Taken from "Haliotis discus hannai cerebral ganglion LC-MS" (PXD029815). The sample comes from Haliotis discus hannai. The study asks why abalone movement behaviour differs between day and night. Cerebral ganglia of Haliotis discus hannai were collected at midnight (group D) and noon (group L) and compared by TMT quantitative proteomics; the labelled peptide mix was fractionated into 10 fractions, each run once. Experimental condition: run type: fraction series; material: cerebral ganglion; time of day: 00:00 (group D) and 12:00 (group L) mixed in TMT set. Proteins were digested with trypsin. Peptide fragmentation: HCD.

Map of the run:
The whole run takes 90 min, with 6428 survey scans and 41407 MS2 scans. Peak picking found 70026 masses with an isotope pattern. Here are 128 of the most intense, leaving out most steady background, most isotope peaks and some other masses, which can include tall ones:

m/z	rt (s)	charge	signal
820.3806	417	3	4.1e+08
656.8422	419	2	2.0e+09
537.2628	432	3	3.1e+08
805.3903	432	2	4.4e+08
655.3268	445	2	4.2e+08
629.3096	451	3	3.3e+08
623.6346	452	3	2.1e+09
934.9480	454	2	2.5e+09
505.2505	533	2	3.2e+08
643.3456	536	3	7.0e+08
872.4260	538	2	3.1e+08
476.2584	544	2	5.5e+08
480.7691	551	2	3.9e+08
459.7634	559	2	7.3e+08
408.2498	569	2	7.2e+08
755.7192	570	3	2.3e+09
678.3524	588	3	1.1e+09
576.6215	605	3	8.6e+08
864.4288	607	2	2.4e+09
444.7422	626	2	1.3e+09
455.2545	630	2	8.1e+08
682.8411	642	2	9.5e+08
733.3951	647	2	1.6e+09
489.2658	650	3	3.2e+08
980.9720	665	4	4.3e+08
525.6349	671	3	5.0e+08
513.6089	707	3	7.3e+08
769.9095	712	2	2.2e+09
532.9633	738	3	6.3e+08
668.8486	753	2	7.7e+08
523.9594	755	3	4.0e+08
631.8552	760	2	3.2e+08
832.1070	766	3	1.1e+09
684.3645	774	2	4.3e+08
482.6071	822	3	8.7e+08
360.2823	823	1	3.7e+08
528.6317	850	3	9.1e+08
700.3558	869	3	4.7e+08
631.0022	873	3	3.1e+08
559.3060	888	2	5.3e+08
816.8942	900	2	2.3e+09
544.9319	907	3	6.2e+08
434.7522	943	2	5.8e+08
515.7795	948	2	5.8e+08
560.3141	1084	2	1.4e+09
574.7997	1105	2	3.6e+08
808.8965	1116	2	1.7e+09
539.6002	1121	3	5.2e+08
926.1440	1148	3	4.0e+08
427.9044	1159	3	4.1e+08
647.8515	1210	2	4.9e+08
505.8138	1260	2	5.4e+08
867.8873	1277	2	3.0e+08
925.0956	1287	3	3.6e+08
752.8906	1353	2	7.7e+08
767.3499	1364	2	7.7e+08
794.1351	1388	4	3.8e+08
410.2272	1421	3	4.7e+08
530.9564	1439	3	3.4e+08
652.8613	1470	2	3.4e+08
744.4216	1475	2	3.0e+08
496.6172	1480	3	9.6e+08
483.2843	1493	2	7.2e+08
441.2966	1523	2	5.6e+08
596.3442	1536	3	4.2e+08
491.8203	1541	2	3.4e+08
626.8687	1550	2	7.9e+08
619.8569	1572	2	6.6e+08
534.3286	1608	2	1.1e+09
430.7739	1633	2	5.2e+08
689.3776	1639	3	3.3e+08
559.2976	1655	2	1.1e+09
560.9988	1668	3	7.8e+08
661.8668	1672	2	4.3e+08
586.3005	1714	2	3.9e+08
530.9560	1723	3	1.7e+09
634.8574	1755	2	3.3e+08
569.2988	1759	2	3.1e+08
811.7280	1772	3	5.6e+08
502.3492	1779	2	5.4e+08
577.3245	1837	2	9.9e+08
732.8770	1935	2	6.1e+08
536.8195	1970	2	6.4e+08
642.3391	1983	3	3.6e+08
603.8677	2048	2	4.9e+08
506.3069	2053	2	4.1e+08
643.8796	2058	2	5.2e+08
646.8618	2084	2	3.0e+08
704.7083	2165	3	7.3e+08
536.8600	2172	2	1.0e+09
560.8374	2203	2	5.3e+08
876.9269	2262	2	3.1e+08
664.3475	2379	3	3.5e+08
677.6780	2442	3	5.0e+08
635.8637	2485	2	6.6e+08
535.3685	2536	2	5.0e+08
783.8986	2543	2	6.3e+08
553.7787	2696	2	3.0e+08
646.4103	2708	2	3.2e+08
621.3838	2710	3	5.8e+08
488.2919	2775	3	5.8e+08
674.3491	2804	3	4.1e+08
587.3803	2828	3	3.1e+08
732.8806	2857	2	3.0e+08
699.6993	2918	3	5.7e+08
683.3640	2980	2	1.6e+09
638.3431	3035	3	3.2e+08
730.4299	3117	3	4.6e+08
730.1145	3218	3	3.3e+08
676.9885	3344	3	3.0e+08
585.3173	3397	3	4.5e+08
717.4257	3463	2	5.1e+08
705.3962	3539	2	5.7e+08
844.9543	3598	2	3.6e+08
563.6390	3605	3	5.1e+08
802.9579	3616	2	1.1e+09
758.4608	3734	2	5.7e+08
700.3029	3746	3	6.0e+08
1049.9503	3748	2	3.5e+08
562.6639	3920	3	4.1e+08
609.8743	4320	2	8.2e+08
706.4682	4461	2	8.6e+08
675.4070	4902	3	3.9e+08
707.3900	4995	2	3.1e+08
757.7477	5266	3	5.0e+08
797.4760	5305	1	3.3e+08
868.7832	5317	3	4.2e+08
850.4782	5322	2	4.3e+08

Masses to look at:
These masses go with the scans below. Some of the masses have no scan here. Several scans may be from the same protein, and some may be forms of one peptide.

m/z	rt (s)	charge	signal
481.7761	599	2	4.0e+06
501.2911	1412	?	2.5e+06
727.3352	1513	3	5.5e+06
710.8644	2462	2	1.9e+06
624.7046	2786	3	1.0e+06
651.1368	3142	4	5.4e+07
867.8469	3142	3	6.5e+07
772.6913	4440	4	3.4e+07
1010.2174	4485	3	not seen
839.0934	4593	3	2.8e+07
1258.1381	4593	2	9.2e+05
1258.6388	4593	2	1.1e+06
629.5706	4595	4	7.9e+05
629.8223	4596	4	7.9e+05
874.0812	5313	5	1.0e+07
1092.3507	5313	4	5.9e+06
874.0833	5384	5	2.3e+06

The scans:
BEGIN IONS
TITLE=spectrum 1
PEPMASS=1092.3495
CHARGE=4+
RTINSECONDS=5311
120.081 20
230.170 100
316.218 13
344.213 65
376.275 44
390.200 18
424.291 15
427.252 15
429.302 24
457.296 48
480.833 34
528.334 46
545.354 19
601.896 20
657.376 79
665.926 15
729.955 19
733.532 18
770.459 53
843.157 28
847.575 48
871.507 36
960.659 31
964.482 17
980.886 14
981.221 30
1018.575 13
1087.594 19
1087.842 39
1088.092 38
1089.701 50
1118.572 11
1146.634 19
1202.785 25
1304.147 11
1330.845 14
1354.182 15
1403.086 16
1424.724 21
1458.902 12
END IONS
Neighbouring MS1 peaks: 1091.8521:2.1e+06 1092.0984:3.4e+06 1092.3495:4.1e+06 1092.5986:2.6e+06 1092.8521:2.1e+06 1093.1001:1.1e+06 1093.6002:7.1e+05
What each peak is: y1 +K(tmt) (376.275), y2 +K(tmt) (733.532), y3 +N (847.575), y3 2+ (424.291), y4 +I (960.659), y4 2+ (480.833), y5 +E (1089.701), y5 2+ (545.354), y6 +I (1202.785), y6 2+ (601.896), y7 +Q (1330.845), y7 2+ (665.926), y8 +Q (1458.902), y8 2+ (729.955), y18 3+ (843.157), y22 3+ (980.886), b1 +(tmt)-N (344.213), b2 +L (457.296), b3 +A (528.334), b4 +E (657.376), b5 +I (770.459), b6 +T (871.507), b7 +F (1018.575), b8 +Q (1146.634), b10 +YD (1424.724), b17 2+ (1118.572), b21 2+ (1304.147), a1 (316.218), a2 (429.302), precursor-NH3 4+ (1087.594), int. LAEI (427.252), imm. F (120.081), cleaved tag (230.170), y22 3+ 13C (981.221), precursor-NH3 4+ 13C (1087.842), precursor-NH3 4+ 13C2 (1088.092)
Candidate peptides:
  (tmt)-NLAEITFQYDQVADRLEEQGGVTVQQIEINK(tmt)K(tmt) selected as M+2 | very strong
Source protein: Paramyosin (A0A286QYA2, Haliotis discus)

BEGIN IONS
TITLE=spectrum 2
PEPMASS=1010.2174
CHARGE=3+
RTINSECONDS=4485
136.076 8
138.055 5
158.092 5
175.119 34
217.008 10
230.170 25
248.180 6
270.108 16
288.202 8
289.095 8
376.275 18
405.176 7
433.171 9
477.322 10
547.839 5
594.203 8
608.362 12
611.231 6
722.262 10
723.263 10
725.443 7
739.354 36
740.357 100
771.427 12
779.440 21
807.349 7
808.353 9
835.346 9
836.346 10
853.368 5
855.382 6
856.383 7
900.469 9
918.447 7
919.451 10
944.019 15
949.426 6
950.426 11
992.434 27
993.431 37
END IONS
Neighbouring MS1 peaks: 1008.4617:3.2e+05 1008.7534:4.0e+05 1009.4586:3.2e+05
What each peak is: y1 +K(tmt) (376.275), y2 +T (477.322), y3 +M (608.362), y4 +Y (771.427), y5 +E (900.469), b9 2+ (779.440), b12 2+ +LTD (944.019), imm. Y (136.076), cleaved tag (230.170)
Candidate peptides:
  (tmt)-K(tmt)RNQETINDLTDQLEYMTK(tmt) selected as M+1 | strong
Source protein: Paramyosin (A0A286QYA2, Haliotis discus)

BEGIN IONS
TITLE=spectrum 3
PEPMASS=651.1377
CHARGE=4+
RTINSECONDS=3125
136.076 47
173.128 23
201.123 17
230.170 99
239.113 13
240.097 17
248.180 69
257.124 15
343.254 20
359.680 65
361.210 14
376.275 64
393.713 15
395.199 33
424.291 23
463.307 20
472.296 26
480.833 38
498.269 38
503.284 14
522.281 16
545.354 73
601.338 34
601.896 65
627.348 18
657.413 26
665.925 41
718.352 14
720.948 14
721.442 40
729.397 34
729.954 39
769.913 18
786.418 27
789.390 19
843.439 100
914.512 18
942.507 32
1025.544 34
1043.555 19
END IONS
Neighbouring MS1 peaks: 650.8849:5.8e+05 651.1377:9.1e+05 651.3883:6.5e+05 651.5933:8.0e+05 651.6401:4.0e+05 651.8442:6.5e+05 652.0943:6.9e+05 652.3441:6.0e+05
What each peak is: y1 +K(tmt) (376.275), y3 2+ +NK(tmt) (424.291), y4 2+ +I (480.833), y5 2+ +E (545.354), y6 2+ +I (601.896), y7 2+ +Q (665.925), y8 2+ +Q (729.954), b1 +(tmt)-L (343.254), b2 +E (472.296), b3 +E (601.338), b4 +Q (729.397), b5 +G (786.418), b6 +G (843.439), b7 +V (942.507), b8 +T (1043.555), y7-NH3 2+ (657.413), y8-H2O 2+ (720.948), y8-NH3 2+ (721.442), b8-H2O (1025.544), a7 (914.512), int. VT-CO (173.128), int. VT (201.123), int. QQ (257.124), cleaved tag (230.170)
Candidate peptides:
  (tmt)-LEEQGGVTVQQIEINK(tmt)K(tmt) selected as M+1 | very strong
Source protein: Paramyosin (A0A286QYA2, Haliotis discus)

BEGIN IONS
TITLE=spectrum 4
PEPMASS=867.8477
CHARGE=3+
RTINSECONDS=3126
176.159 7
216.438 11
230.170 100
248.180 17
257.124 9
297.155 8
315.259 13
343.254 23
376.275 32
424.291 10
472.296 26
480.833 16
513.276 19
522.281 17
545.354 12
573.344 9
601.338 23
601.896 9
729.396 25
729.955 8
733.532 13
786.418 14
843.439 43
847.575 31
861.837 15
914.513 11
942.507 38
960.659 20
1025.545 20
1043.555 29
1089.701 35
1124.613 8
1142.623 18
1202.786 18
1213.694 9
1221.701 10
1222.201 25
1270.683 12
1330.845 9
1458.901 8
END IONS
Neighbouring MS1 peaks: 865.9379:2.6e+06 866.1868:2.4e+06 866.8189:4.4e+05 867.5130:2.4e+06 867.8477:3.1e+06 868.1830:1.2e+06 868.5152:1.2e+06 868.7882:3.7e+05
What each peak is: y1 +K(tmt) (376.275), y2 +K(tmt) (733.532), y3 +N (847.575), y3 2+ (424.291), y4 +I (960.659), y4 2+ (480.833), y5 +E (1089.701), y5 2+ (545.354), y6 +I (1202.786), y6 2+ (601.896), y7 +Q (1330.845), y8 +Q (1458.901), y8 2+ (729.955), b1 +(tmt)-L (343.254), b2 +E (472.296), b3 +E (601.338), b4 +Q (729.396), b5 +G (786.418), b6 +G (843.439), b7 +V (942.507), b8 +T (1043.555), b9 +V (1142.623), b10 +Q (1270.683), b8-H2O (1025.545), b9-H2O (1124.613), a1 (315.259), a3 (573.344), a7 (914.513), precursor-NH3 3+ (861.837), int. QQ (257.124), cleaved tag (230.170)
Candidate peptides:
  (tmt)-LEEQGGVTVQQIEINK(tmt)K(tmt) selected as M+1 | very strong
Source protein: Paramyosin (A0A286QYA2, Haliotis discus)

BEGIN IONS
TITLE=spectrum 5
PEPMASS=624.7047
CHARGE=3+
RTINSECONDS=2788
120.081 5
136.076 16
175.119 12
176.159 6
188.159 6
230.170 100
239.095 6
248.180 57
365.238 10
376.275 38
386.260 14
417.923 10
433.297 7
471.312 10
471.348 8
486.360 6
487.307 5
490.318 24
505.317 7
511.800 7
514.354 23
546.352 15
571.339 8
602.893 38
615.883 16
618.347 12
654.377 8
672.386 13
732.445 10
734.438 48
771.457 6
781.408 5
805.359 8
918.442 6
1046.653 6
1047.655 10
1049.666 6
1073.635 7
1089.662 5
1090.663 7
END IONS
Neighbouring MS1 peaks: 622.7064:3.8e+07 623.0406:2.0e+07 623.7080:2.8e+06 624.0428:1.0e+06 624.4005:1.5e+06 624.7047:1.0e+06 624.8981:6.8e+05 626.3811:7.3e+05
What each peak is: y1 +K(tmt) (376.275), y2 +N (490.318), y4 +EI (732.445), b4 (571.339), b5 +T (672.386), b6 +V (771.457), b5-H2O (654.377), cleaved tag (230.170)
Candidate peptides:
  (tmt)-QGGVTVQQIEINK(tmt) | very strong
Source protein: Paramyosin (A0A286QYA2, Haliotis discus)

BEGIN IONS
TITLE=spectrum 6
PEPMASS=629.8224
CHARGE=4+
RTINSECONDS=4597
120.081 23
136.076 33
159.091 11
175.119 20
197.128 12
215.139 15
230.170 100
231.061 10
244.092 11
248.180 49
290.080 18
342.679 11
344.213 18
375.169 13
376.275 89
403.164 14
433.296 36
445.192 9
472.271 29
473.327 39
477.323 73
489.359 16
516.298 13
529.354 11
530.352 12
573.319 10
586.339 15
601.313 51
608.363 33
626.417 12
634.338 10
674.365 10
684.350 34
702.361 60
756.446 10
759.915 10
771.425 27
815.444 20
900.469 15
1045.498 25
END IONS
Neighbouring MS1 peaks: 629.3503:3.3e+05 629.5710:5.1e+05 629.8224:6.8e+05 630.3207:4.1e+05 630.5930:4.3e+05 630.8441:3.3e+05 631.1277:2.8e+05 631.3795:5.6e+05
What each peak is: y1 +K(tmt) (376.275), y2 +T (477.323), y3 +M (608.363), y4 +Y (771.425), y5 +E (900.469), b1 +(tmt)-N (344.213), b2 +Q (472.271), b3 +E (601.313), b4 +T (702.361), b5 +I (815.444), b7 +N(deam)D (1045.498), b4-H2O (684.350), a3 (573.319), a4 (674.365), int. TI-H2O (197.128), int. TI (215.139), int. N(deam)D (231.061), int. DQ (244.092), int. TIN(deam)D (445.192), imm. Y (136.076), cleaved tag (230.170)
Candidate peptides:
  (tmt)-NQETIN(deam)DLTDQLEYMTK(tmt) selected as M+1 | strong
Source protein: Paramyosin (A0A286QYA2, Haliotis discus)

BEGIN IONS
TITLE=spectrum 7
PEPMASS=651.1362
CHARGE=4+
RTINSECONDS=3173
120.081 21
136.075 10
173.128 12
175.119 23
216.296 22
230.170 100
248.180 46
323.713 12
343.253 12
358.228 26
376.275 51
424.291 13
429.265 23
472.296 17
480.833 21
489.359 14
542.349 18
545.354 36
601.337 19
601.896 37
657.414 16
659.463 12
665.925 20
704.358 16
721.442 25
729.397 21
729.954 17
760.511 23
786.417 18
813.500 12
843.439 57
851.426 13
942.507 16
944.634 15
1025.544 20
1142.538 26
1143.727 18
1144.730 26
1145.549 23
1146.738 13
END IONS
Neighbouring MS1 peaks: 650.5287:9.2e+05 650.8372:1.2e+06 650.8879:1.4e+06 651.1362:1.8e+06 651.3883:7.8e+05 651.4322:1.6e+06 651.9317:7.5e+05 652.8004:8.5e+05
What each peak is: y1 +K(tmt) (376.275), y3 2+ +NK(tmt) (424.291), y4 2+ +I (480.833), y5 2+ +E (545.354), y6 2+ +I (601.896), y7 2+ +Q (665.925), y8 2+ +Q (729.954), b1 +(tmt)-L (343.253), b2 +E (472.296), b3 +E (601.337), b4 +Q (729.397), b5 +G (786.417), b6 +G (843.439), b7 +V (942.507), y7-NH3 2+ (657.414), y8-NH3 2+ (721.442), b8-H2O (1025.544), cleaved tag (230.170)
Candidate peptides:
  (tmt)-LEEQGGVTVQQIEINK(tmt)K(tmt) selected as M+1 | very strong
Source protein: Paramyosin (A0A286QYA2, Haliotis discus)

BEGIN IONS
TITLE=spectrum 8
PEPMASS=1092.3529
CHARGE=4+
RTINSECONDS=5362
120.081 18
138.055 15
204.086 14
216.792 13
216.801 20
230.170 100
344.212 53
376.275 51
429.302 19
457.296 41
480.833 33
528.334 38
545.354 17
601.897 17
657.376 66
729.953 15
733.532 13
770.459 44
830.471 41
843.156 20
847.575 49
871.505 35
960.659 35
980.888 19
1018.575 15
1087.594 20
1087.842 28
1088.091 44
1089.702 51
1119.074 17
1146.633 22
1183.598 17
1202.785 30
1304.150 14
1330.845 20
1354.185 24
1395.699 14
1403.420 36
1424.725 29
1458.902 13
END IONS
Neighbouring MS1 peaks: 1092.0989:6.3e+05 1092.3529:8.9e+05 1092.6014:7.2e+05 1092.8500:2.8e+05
What each peak is: y1 +K(tmt) (376.275), y2 +K(tmt) (733.532), y3 +N (847.575), y4 +I (960.659), y4 2+ (480.833), y5 +E (1089.702), y5 2+ (545.354), y6 +I (1202.785), y6 2+ (601.897), y7 +Q (1330.845), y8 +Q (1458.902), y8 2+ (729.953), y18 3+ (843.156), y22 3+ (980.888), b1 +(tmt)-N (344.212), b2 +L (457.296), b3 +A (528.334), b4 +E (657.376), b5 +I (770.459), b6 +T (871.505), b7 +F (1018.575), b8 +Q (1146.633), b10 +YD (1424.725), b21 2+ (1304.150), b23-NH3 2+ (1395.699), a2 (429.302), precursor-NH3 4+ (1087.594), imm. F (120.081), cleaved tag (230.170), precursor-NH3 4+ 13C (1087.842), precursor-NH3 4+ 13C2 (1088.091)
Candidate peptides:
  (tmt)-NLAEITFQYDQVADRLEEQGGVTVQQIEINK(tmt)K(tmt) selected as M+2 | strong
Source protein: Paramyosin (A0A286QYA2, Haliotis discus)

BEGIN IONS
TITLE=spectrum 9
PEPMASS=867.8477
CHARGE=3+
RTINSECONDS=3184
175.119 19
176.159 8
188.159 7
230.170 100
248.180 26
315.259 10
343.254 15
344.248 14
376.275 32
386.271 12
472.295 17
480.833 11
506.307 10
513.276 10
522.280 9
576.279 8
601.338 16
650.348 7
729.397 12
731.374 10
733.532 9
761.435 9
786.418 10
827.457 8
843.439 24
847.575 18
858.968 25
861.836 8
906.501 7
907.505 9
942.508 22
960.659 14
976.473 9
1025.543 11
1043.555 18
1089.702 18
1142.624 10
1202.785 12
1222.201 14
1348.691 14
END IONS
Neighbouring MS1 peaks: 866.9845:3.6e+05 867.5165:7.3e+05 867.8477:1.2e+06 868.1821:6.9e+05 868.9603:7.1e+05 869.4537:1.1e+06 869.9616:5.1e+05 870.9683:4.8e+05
What each peak is: y1 +K(tmt) (376.275), y2 +K(tmt) (733.532), y3 +N (847.575), y4 +I (960.659), y4 2+ (480.833), y5 +E (1089.702), y6 +I (1202.785), b1 +(tmt)-L (343.254), b2 +E (472.295), b3 +E (601.338), b4 +Q (729.397), b5 +G (786.418), b6 +G (843.439), b7 +V (942.508), b8 +T (1043.555), b9 +V (1142.624), b8-H2O (1025.543), a1 (315.259), precursor-NH3 3+ (861.836), cleaved tag (230.170)
Candidate peptides:
  (tmt)-LEEQGGVTVQQIEINK(tmt)K(tmt) selected as M+1 | very strong
Source protein: Paramyosin (A0A286QYA2, Haliotis discus)

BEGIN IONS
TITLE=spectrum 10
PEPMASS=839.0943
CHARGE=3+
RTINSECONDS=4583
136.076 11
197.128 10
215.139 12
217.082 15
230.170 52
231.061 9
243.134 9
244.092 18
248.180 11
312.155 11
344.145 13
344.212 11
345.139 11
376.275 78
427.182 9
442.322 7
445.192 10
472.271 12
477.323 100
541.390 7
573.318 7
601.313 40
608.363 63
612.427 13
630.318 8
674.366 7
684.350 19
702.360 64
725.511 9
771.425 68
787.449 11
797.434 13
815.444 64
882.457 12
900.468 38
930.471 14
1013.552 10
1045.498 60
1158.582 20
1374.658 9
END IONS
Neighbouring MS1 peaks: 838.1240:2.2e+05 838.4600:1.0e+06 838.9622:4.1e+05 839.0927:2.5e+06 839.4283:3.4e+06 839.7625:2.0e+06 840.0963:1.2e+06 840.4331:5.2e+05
What each peak is: y1 +K(tmt) (376.275), y2 +T (477.323), y3 +M (608.363), y4 +Y (771.425), y5 +E (900.468), y6 +L (1013.552), b1 +(tmt)-N (344.212), b2 +Q (472.271), b3 +E (601.313), b4 +T (702.360), b5 +I (815.444), b6 +N(deam) (930.471), b7 +D (1045.498), b8 +L (1158.582), b10 +TD (1374.658), y5-H2O (882.457), b4-H2O (684.350), b5-H2O (797.434), a3 (573.318), a4 (674.366), a5 (787.449), int. TI-H2O (197.128), int. TI (215.139), int. TD (217.082), int. N(deam)D (231.061), int. LE (243.134), int. DQ (244.092), int. IN(deam)D (344.145), int. TDQ (345.139), int. TIN(deam)D (445.192), imm. Y (136.076), cleaved tag (230.170)
Candidate peptides:
  (tmt)-NQETIN(deam)DLTDQLEYMTK(tmt) | very strong
Source protein: Paramyosin (A0A286QYA2, Haliotis discus)

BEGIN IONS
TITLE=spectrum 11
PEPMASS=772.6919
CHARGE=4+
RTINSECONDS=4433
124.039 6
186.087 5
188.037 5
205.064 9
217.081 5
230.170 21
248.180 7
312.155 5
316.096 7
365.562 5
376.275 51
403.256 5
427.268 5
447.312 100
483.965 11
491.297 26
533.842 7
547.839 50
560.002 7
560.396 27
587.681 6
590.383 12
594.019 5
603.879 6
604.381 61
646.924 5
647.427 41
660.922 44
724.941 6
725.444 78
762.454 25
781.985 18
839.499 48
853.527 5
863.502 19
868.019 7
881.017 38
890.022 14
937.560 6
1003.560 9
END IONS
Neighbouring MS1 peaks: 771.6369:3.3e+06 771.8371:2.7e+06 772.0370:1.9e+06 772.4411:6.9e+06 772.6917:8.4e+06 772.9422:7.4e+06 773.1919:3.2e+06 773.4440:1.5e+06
What each peak is: y1 +K(tmt) (376.275), y2 +A (447.312), y3 +L (560.396), y4 +S (647.427), y5 +D (762.454), y6 +T (863.502), b3 +(tmt)-EK(tmt)H (853.527), b3 2+ (427.268), b4 2+ +Q (491.297), b5 2+ +L (547.839), b5 3+ (365.562), b6 2+ +I (604.381), b6 3+ (403.256), b7 2+ +I (660.922), b8 2+ +E (725.444), b8 3+ (483.965), b9 2+ +I (781.985), b10 2+ +D (839.499), b10 3+ (560.002), b11 2+ +T (890.022), y8-CH4SO (1003.560), b11-H2O 2+ (881.017), b12-H2O 2+ (937.560), int. QG (186.087), int. GM(ox) (205.064), int. DT (217.081), cleaved tag (230.170)
Candidate peptides:
  (tmt)-EK(tmt)HQLIIEIDTLQGM(ox)TDSLAK(tmt) selected as M+1 | very strong
Source protein: Paramyosin (A0A286QYA2, Haliotis discus)

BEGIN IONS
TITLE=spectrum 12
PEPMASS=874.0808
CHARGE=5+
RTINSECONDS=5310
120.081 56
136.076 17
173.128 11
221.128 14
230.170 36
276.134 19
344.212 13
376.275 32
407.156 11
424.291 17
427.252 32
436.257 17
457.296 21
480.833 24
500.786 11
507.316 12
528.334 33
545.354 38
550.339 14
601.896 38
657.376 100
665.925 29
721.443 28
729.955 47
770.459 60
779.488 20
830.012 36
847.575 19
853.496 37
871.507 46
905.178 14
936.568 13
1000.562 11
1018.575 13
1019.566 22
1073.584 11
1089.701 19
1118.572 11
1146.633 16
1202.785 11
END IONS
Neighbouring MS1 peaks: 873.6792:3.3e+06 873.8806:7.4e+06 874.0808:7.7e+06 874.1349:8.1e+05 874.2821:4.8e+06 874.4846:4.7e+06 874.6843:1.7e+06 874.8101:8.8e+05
What each peak is: y1 +K(tmt) (376.275), y3 +NK(tmt) (847.575), y3 2+ (424.291), y4 2+ +I (480.833), y5 +E (1089.701), y5 2+ (545.354), y6 +I (1202.785), y6 2+ (601.896), y7 2+ +Q (665.925), y8 2+ +Q (729.955), y9 2+ +V (779.488), y10 2+ +T (830.012), y13 2+ +GGV (936.568), y20 3+ (905.178), y24 3+ (1073.584), b1 +(tmt)-N (344.212), b2 +L (457.296), b3 +A (528.334), b4 +E (657.376), b5 +I (770.459), b6 +T (871.507), b7 +F (1018.575), b8 +Q (1146.633), b17 2+ (1118.572), y8-NH3 2+ (721.443), b6-H2O (853.496), b7-H2O (1000.562), int. FQ (276.134), int. QYD (407.156), int. LAEI (427.252), imm. F (120.081), imm. Y (136.076), cleaved tag (230.170)
Candidate peptides:
  (tmt)-NLAEITFQYDQVADRLEEQGGVTVQQIEINK(tmt)K(tmt) selected as M+2 | very strong
Source protein: Paramyosin (A0A286QYA2, Haliotis discus)

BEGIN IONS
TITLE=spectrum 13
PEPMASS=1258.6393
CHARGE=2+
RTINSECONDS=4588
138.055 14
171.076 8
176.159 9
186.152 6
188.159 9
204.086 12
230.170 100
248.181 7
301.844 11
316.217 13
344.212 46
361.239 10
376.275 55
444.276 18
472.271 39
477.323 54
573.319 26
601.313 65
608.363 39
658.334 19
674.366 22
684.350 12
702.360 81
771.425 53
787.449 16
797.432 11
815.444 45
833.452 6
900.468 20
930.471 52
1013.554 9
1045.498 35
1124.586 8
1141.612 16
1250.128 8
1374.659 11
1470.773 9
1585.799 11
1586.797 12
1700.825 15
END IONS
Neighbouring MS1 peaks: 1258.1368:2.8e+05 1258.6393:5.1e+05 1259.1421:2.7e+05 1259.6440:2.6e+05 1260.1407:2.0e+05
What each peak is: y1 +K(tmt) (376.275), y2 +T (477.323), y3 +M (608.363), y4 +Y (771.425), y5 +E (900.468), y6 +L (1013.554), y7 +Q (1141.612), y10 +LTD (1470.773), y11 +D (1585.799), y12 +N(deam) (1700.825), b1 +(tmt)-N (344.212), b2 +Q (472.271), b3 +E (601.313), b4 +T (702.360), b5 +I (815.444), b6 +N(deam) (930.471), b7 +D (1045.498), b10 +LTD (1374.659), y7-NH3 (1124.586), b4-H2O (684.350), b5-H2O (797.432), a1 (316.217), a2 (444.276), a3 (573.319), a4 (674.366), a5 (787.449), cleaved tag (230.170), y11 13C (1586.797)
Candidate peptides:
  (tmt)-NQETIN(deam)DLTDQLEYMTK(tmt) selected as M+1 | strong
Source protein: Paramyosin (A0A286QYA2, Haliotis discus)

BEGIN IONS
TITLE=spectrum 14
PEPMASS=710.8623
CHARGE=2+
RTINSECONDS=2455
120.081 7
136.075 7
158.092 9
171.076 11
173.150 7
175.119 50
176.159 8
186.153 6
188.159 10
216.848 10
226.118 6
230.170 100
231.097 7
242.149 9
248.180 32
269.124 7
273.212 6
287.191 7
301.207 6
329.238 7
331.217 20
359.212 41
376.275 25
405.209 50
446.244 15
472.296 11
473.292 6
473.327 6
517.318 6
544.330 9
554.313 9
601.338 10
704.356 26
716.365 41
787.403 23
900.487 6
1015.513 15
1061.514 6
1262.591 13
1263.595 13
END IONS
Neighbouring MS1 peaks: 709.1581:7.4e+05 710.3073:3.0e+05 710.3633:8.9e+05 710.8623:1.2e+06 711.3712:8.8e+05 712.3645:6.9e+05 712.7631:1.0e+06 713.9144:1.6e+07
What each peak is: y1 +R (175.119), y3 +TE (405.209), y6 +ALD (704.356), y9 +LED (1061.514), b1 +(tmt)-E (359.212), b2 +L (472.296), b3 +E (601.338), b4 +D (716.365), b5 +A (787.403), b6 +L (900.487), b7 +D (1015.513), y1-NH3 (158.092), a1 (331.217), int. TE (231.097), cleaved tag (230.170)
Candidate peptides:
  (tmt)-ELEDALDTER selected as M+1 | very strong
Source protein: Paramyosin (A0A286QYA2, Haliotis discus)

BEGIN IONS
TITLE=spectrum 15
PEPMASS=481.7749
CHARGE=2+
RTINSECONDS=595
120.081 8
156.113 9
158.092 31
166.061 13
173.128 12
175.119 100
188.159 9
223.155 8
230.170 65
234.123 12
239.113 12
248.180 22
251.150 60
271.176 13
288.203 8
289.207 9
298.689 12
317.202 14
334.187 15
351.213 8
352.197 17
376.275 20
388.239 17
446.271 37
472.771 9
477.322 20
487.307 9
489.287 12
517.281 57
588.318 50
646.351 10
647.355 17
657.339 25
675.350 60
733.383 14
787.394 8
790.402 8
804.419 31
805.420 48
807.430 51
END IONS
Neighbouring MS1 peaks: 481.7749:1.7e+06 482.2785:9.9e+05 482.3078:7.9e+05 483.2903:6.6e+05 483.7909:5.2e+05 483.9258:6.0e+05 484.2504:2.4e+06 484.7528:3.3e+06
What each peak is: y1 +R (175.119), y2 +L (288.203), y4 +AS (446.271), y6 +AE (646.351), b1 +(tmt)-S (317.202), b2 +A (388.239), b3 +E (517.281), b4 +A (588.318), b5 +S (675.350), y1-NH3 (158.092), y2-NH3 (271.176), b5-H2O (657.339), a1 (289.207), a3 (489.287), a5 (647.355), precursor-H2O 2+ (472.771), cleaved tag (230.170)
Candidate peptides:
  (tmt)-SAEASLR | very strong
Source protein: Paramyosin (A0A286QYA2, Haliotis discus)

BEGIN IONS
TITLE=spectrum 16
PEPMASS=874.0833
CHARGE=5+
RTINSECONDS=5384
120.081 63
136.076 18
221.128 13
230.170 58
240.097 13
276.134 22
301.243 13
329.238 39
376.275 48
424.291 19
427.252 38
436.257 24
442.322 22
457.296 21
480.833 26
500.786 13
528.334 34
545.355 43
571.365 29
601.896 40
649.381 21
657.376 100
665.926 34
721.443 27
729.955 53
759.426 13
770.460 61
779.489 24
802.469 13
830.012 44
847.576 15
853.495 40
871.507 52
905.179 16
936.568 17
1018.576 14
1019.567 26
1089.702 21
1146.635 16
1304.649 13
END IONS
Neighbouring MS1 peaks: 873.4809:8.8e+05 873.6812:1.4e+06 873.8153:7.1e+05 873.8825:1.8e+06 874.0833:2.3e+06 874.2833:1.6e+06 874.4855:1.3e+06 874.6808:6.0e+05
What each peak is: y1 +K(tmt) (376.275), y3 +NK(tmt) (847.576), y3 2+ (424.291), y4 2+ +I (480.833), y5 +E (1089.702), y5 2+ (545.355), y6 2+ +I (601.896), y7 2+ +Q (665.926), y8 2+ +Q (729.955), y9 2+ +V (779.489), y10 2+ +T (830.012), y13 2+ +GGV (936.568), y20 3+ (905.179), b2 +(tmt)-NL (457.296), b3 +A (528.334), b4 +E (657.376), b5 +I (770.460), b6 +T (871.507), b7 +F (1018.576), b8 +Q (1146.635), y8-NH3 2+ (721.443), b6-H2O (853.495), int. FQ (276.134), int. LAEI (427.252), imm. F (120.081), imm. Y (136.076), cleaved tag (230.170)
Candidate peptides:
  (tmt)-NLAEITFQYDQVADRLEEQGGVTVQQIEINK(tmt)K(tmt) selected as M+2 | strong
Source protein: Paramyosin (A0A286QYA2, Haliotis discus)

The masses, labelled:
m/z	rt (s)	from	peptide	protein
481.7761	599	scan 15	(tmt)-SAEASLR	Paramyosin (A0A286QYA2)
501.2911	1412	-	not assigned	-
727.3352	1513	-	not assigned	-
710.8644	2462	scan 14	(tmt)-ELEDALDTER selected as M+1	Paramyosin (A0A286QYA2)
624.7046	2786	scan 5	(tmt)-QGGVTVQQIEINK(tmt)	Paramyosin (A0A286QYA2)
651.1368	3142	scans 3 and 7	(tmt)-LEEQGGVTVQQIEINK(tmt)K(tmt) selected as M+1	Paramyosin (A0A286QYA2)
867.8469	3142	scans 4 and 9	(tmt)-LEEQGGVTVQQIEINK(tmt)K(tmt) selected as M+1	Paramyosin (A0A286QYA2)
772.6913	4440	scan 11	(tmt)-EK(tmt)HQLIIEIDTLQGM(ox)TDSLAK(tmt) selected as M+1	Paramyosin (A0A286QYA2)
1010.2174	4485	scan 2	(tmt)-K(tmt)RNQETINDLTDQLEYMTK(tmt) selected as M+1	Paramyosin (A0A286QYA2)
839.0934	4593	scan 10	(tmt)-NQETIN(deam)DLTDQLEYMTK(tmt)	Paramyosin (A0A286QYA2)
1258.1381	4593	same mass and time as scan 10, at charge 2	(tmt)-NQETIN(deam)DLTDQLEYMTK(tmt)	Paramyosin (A0A286QYA2)
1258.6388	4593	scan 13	(tmt)-NQETIN(deam)DLTDQLEYMTK(tmt) selected as M+1	Paramyosin (A0A286QYA2)
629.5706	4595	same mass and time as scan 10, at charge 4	(tmt)-NQETIN(deam)DLTDQLEYMTK(tmt)	Paramyosin (A0A286QYA2)
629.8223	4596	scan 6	(tmt)-NQETIN(deam)DLTDQLEYMTK(tmt) selected as M+1	Paramyosin (A0A286QYA2)
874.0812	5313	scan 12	(tmt)-NLAEITFQYDQVADRLEEQGGVTVQQIEINK(tmt)K(tmt) selected as M+2	Paramyosin (A0A286QYA2)
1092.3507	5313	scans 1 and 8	(tmt)-NLAEITFQYDQVADRLEEQGGVTVQQIEINK(tmt)K(tmt) selected as M+2	Paramyosin (A0A286QYA2)
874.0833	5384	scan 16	(tmt)-NLAEITFQYDQVADRLEEQGGVTVQQIEINK(tmt)K(tmt) selected as M+2	Paramyosin (A0A286QYA2)

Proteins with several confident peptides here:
- Scans 1, 2, 3, 4, 5, 6, 7, 8, 9, 10, 11, 12, 13, 14, 15 and 16: 8 peptides of Paramyosin (A0A286QYA2, Haliotis discus). These scans cover residues 39-48, 57-88, 109-134 and 142-162 of its 860 residues.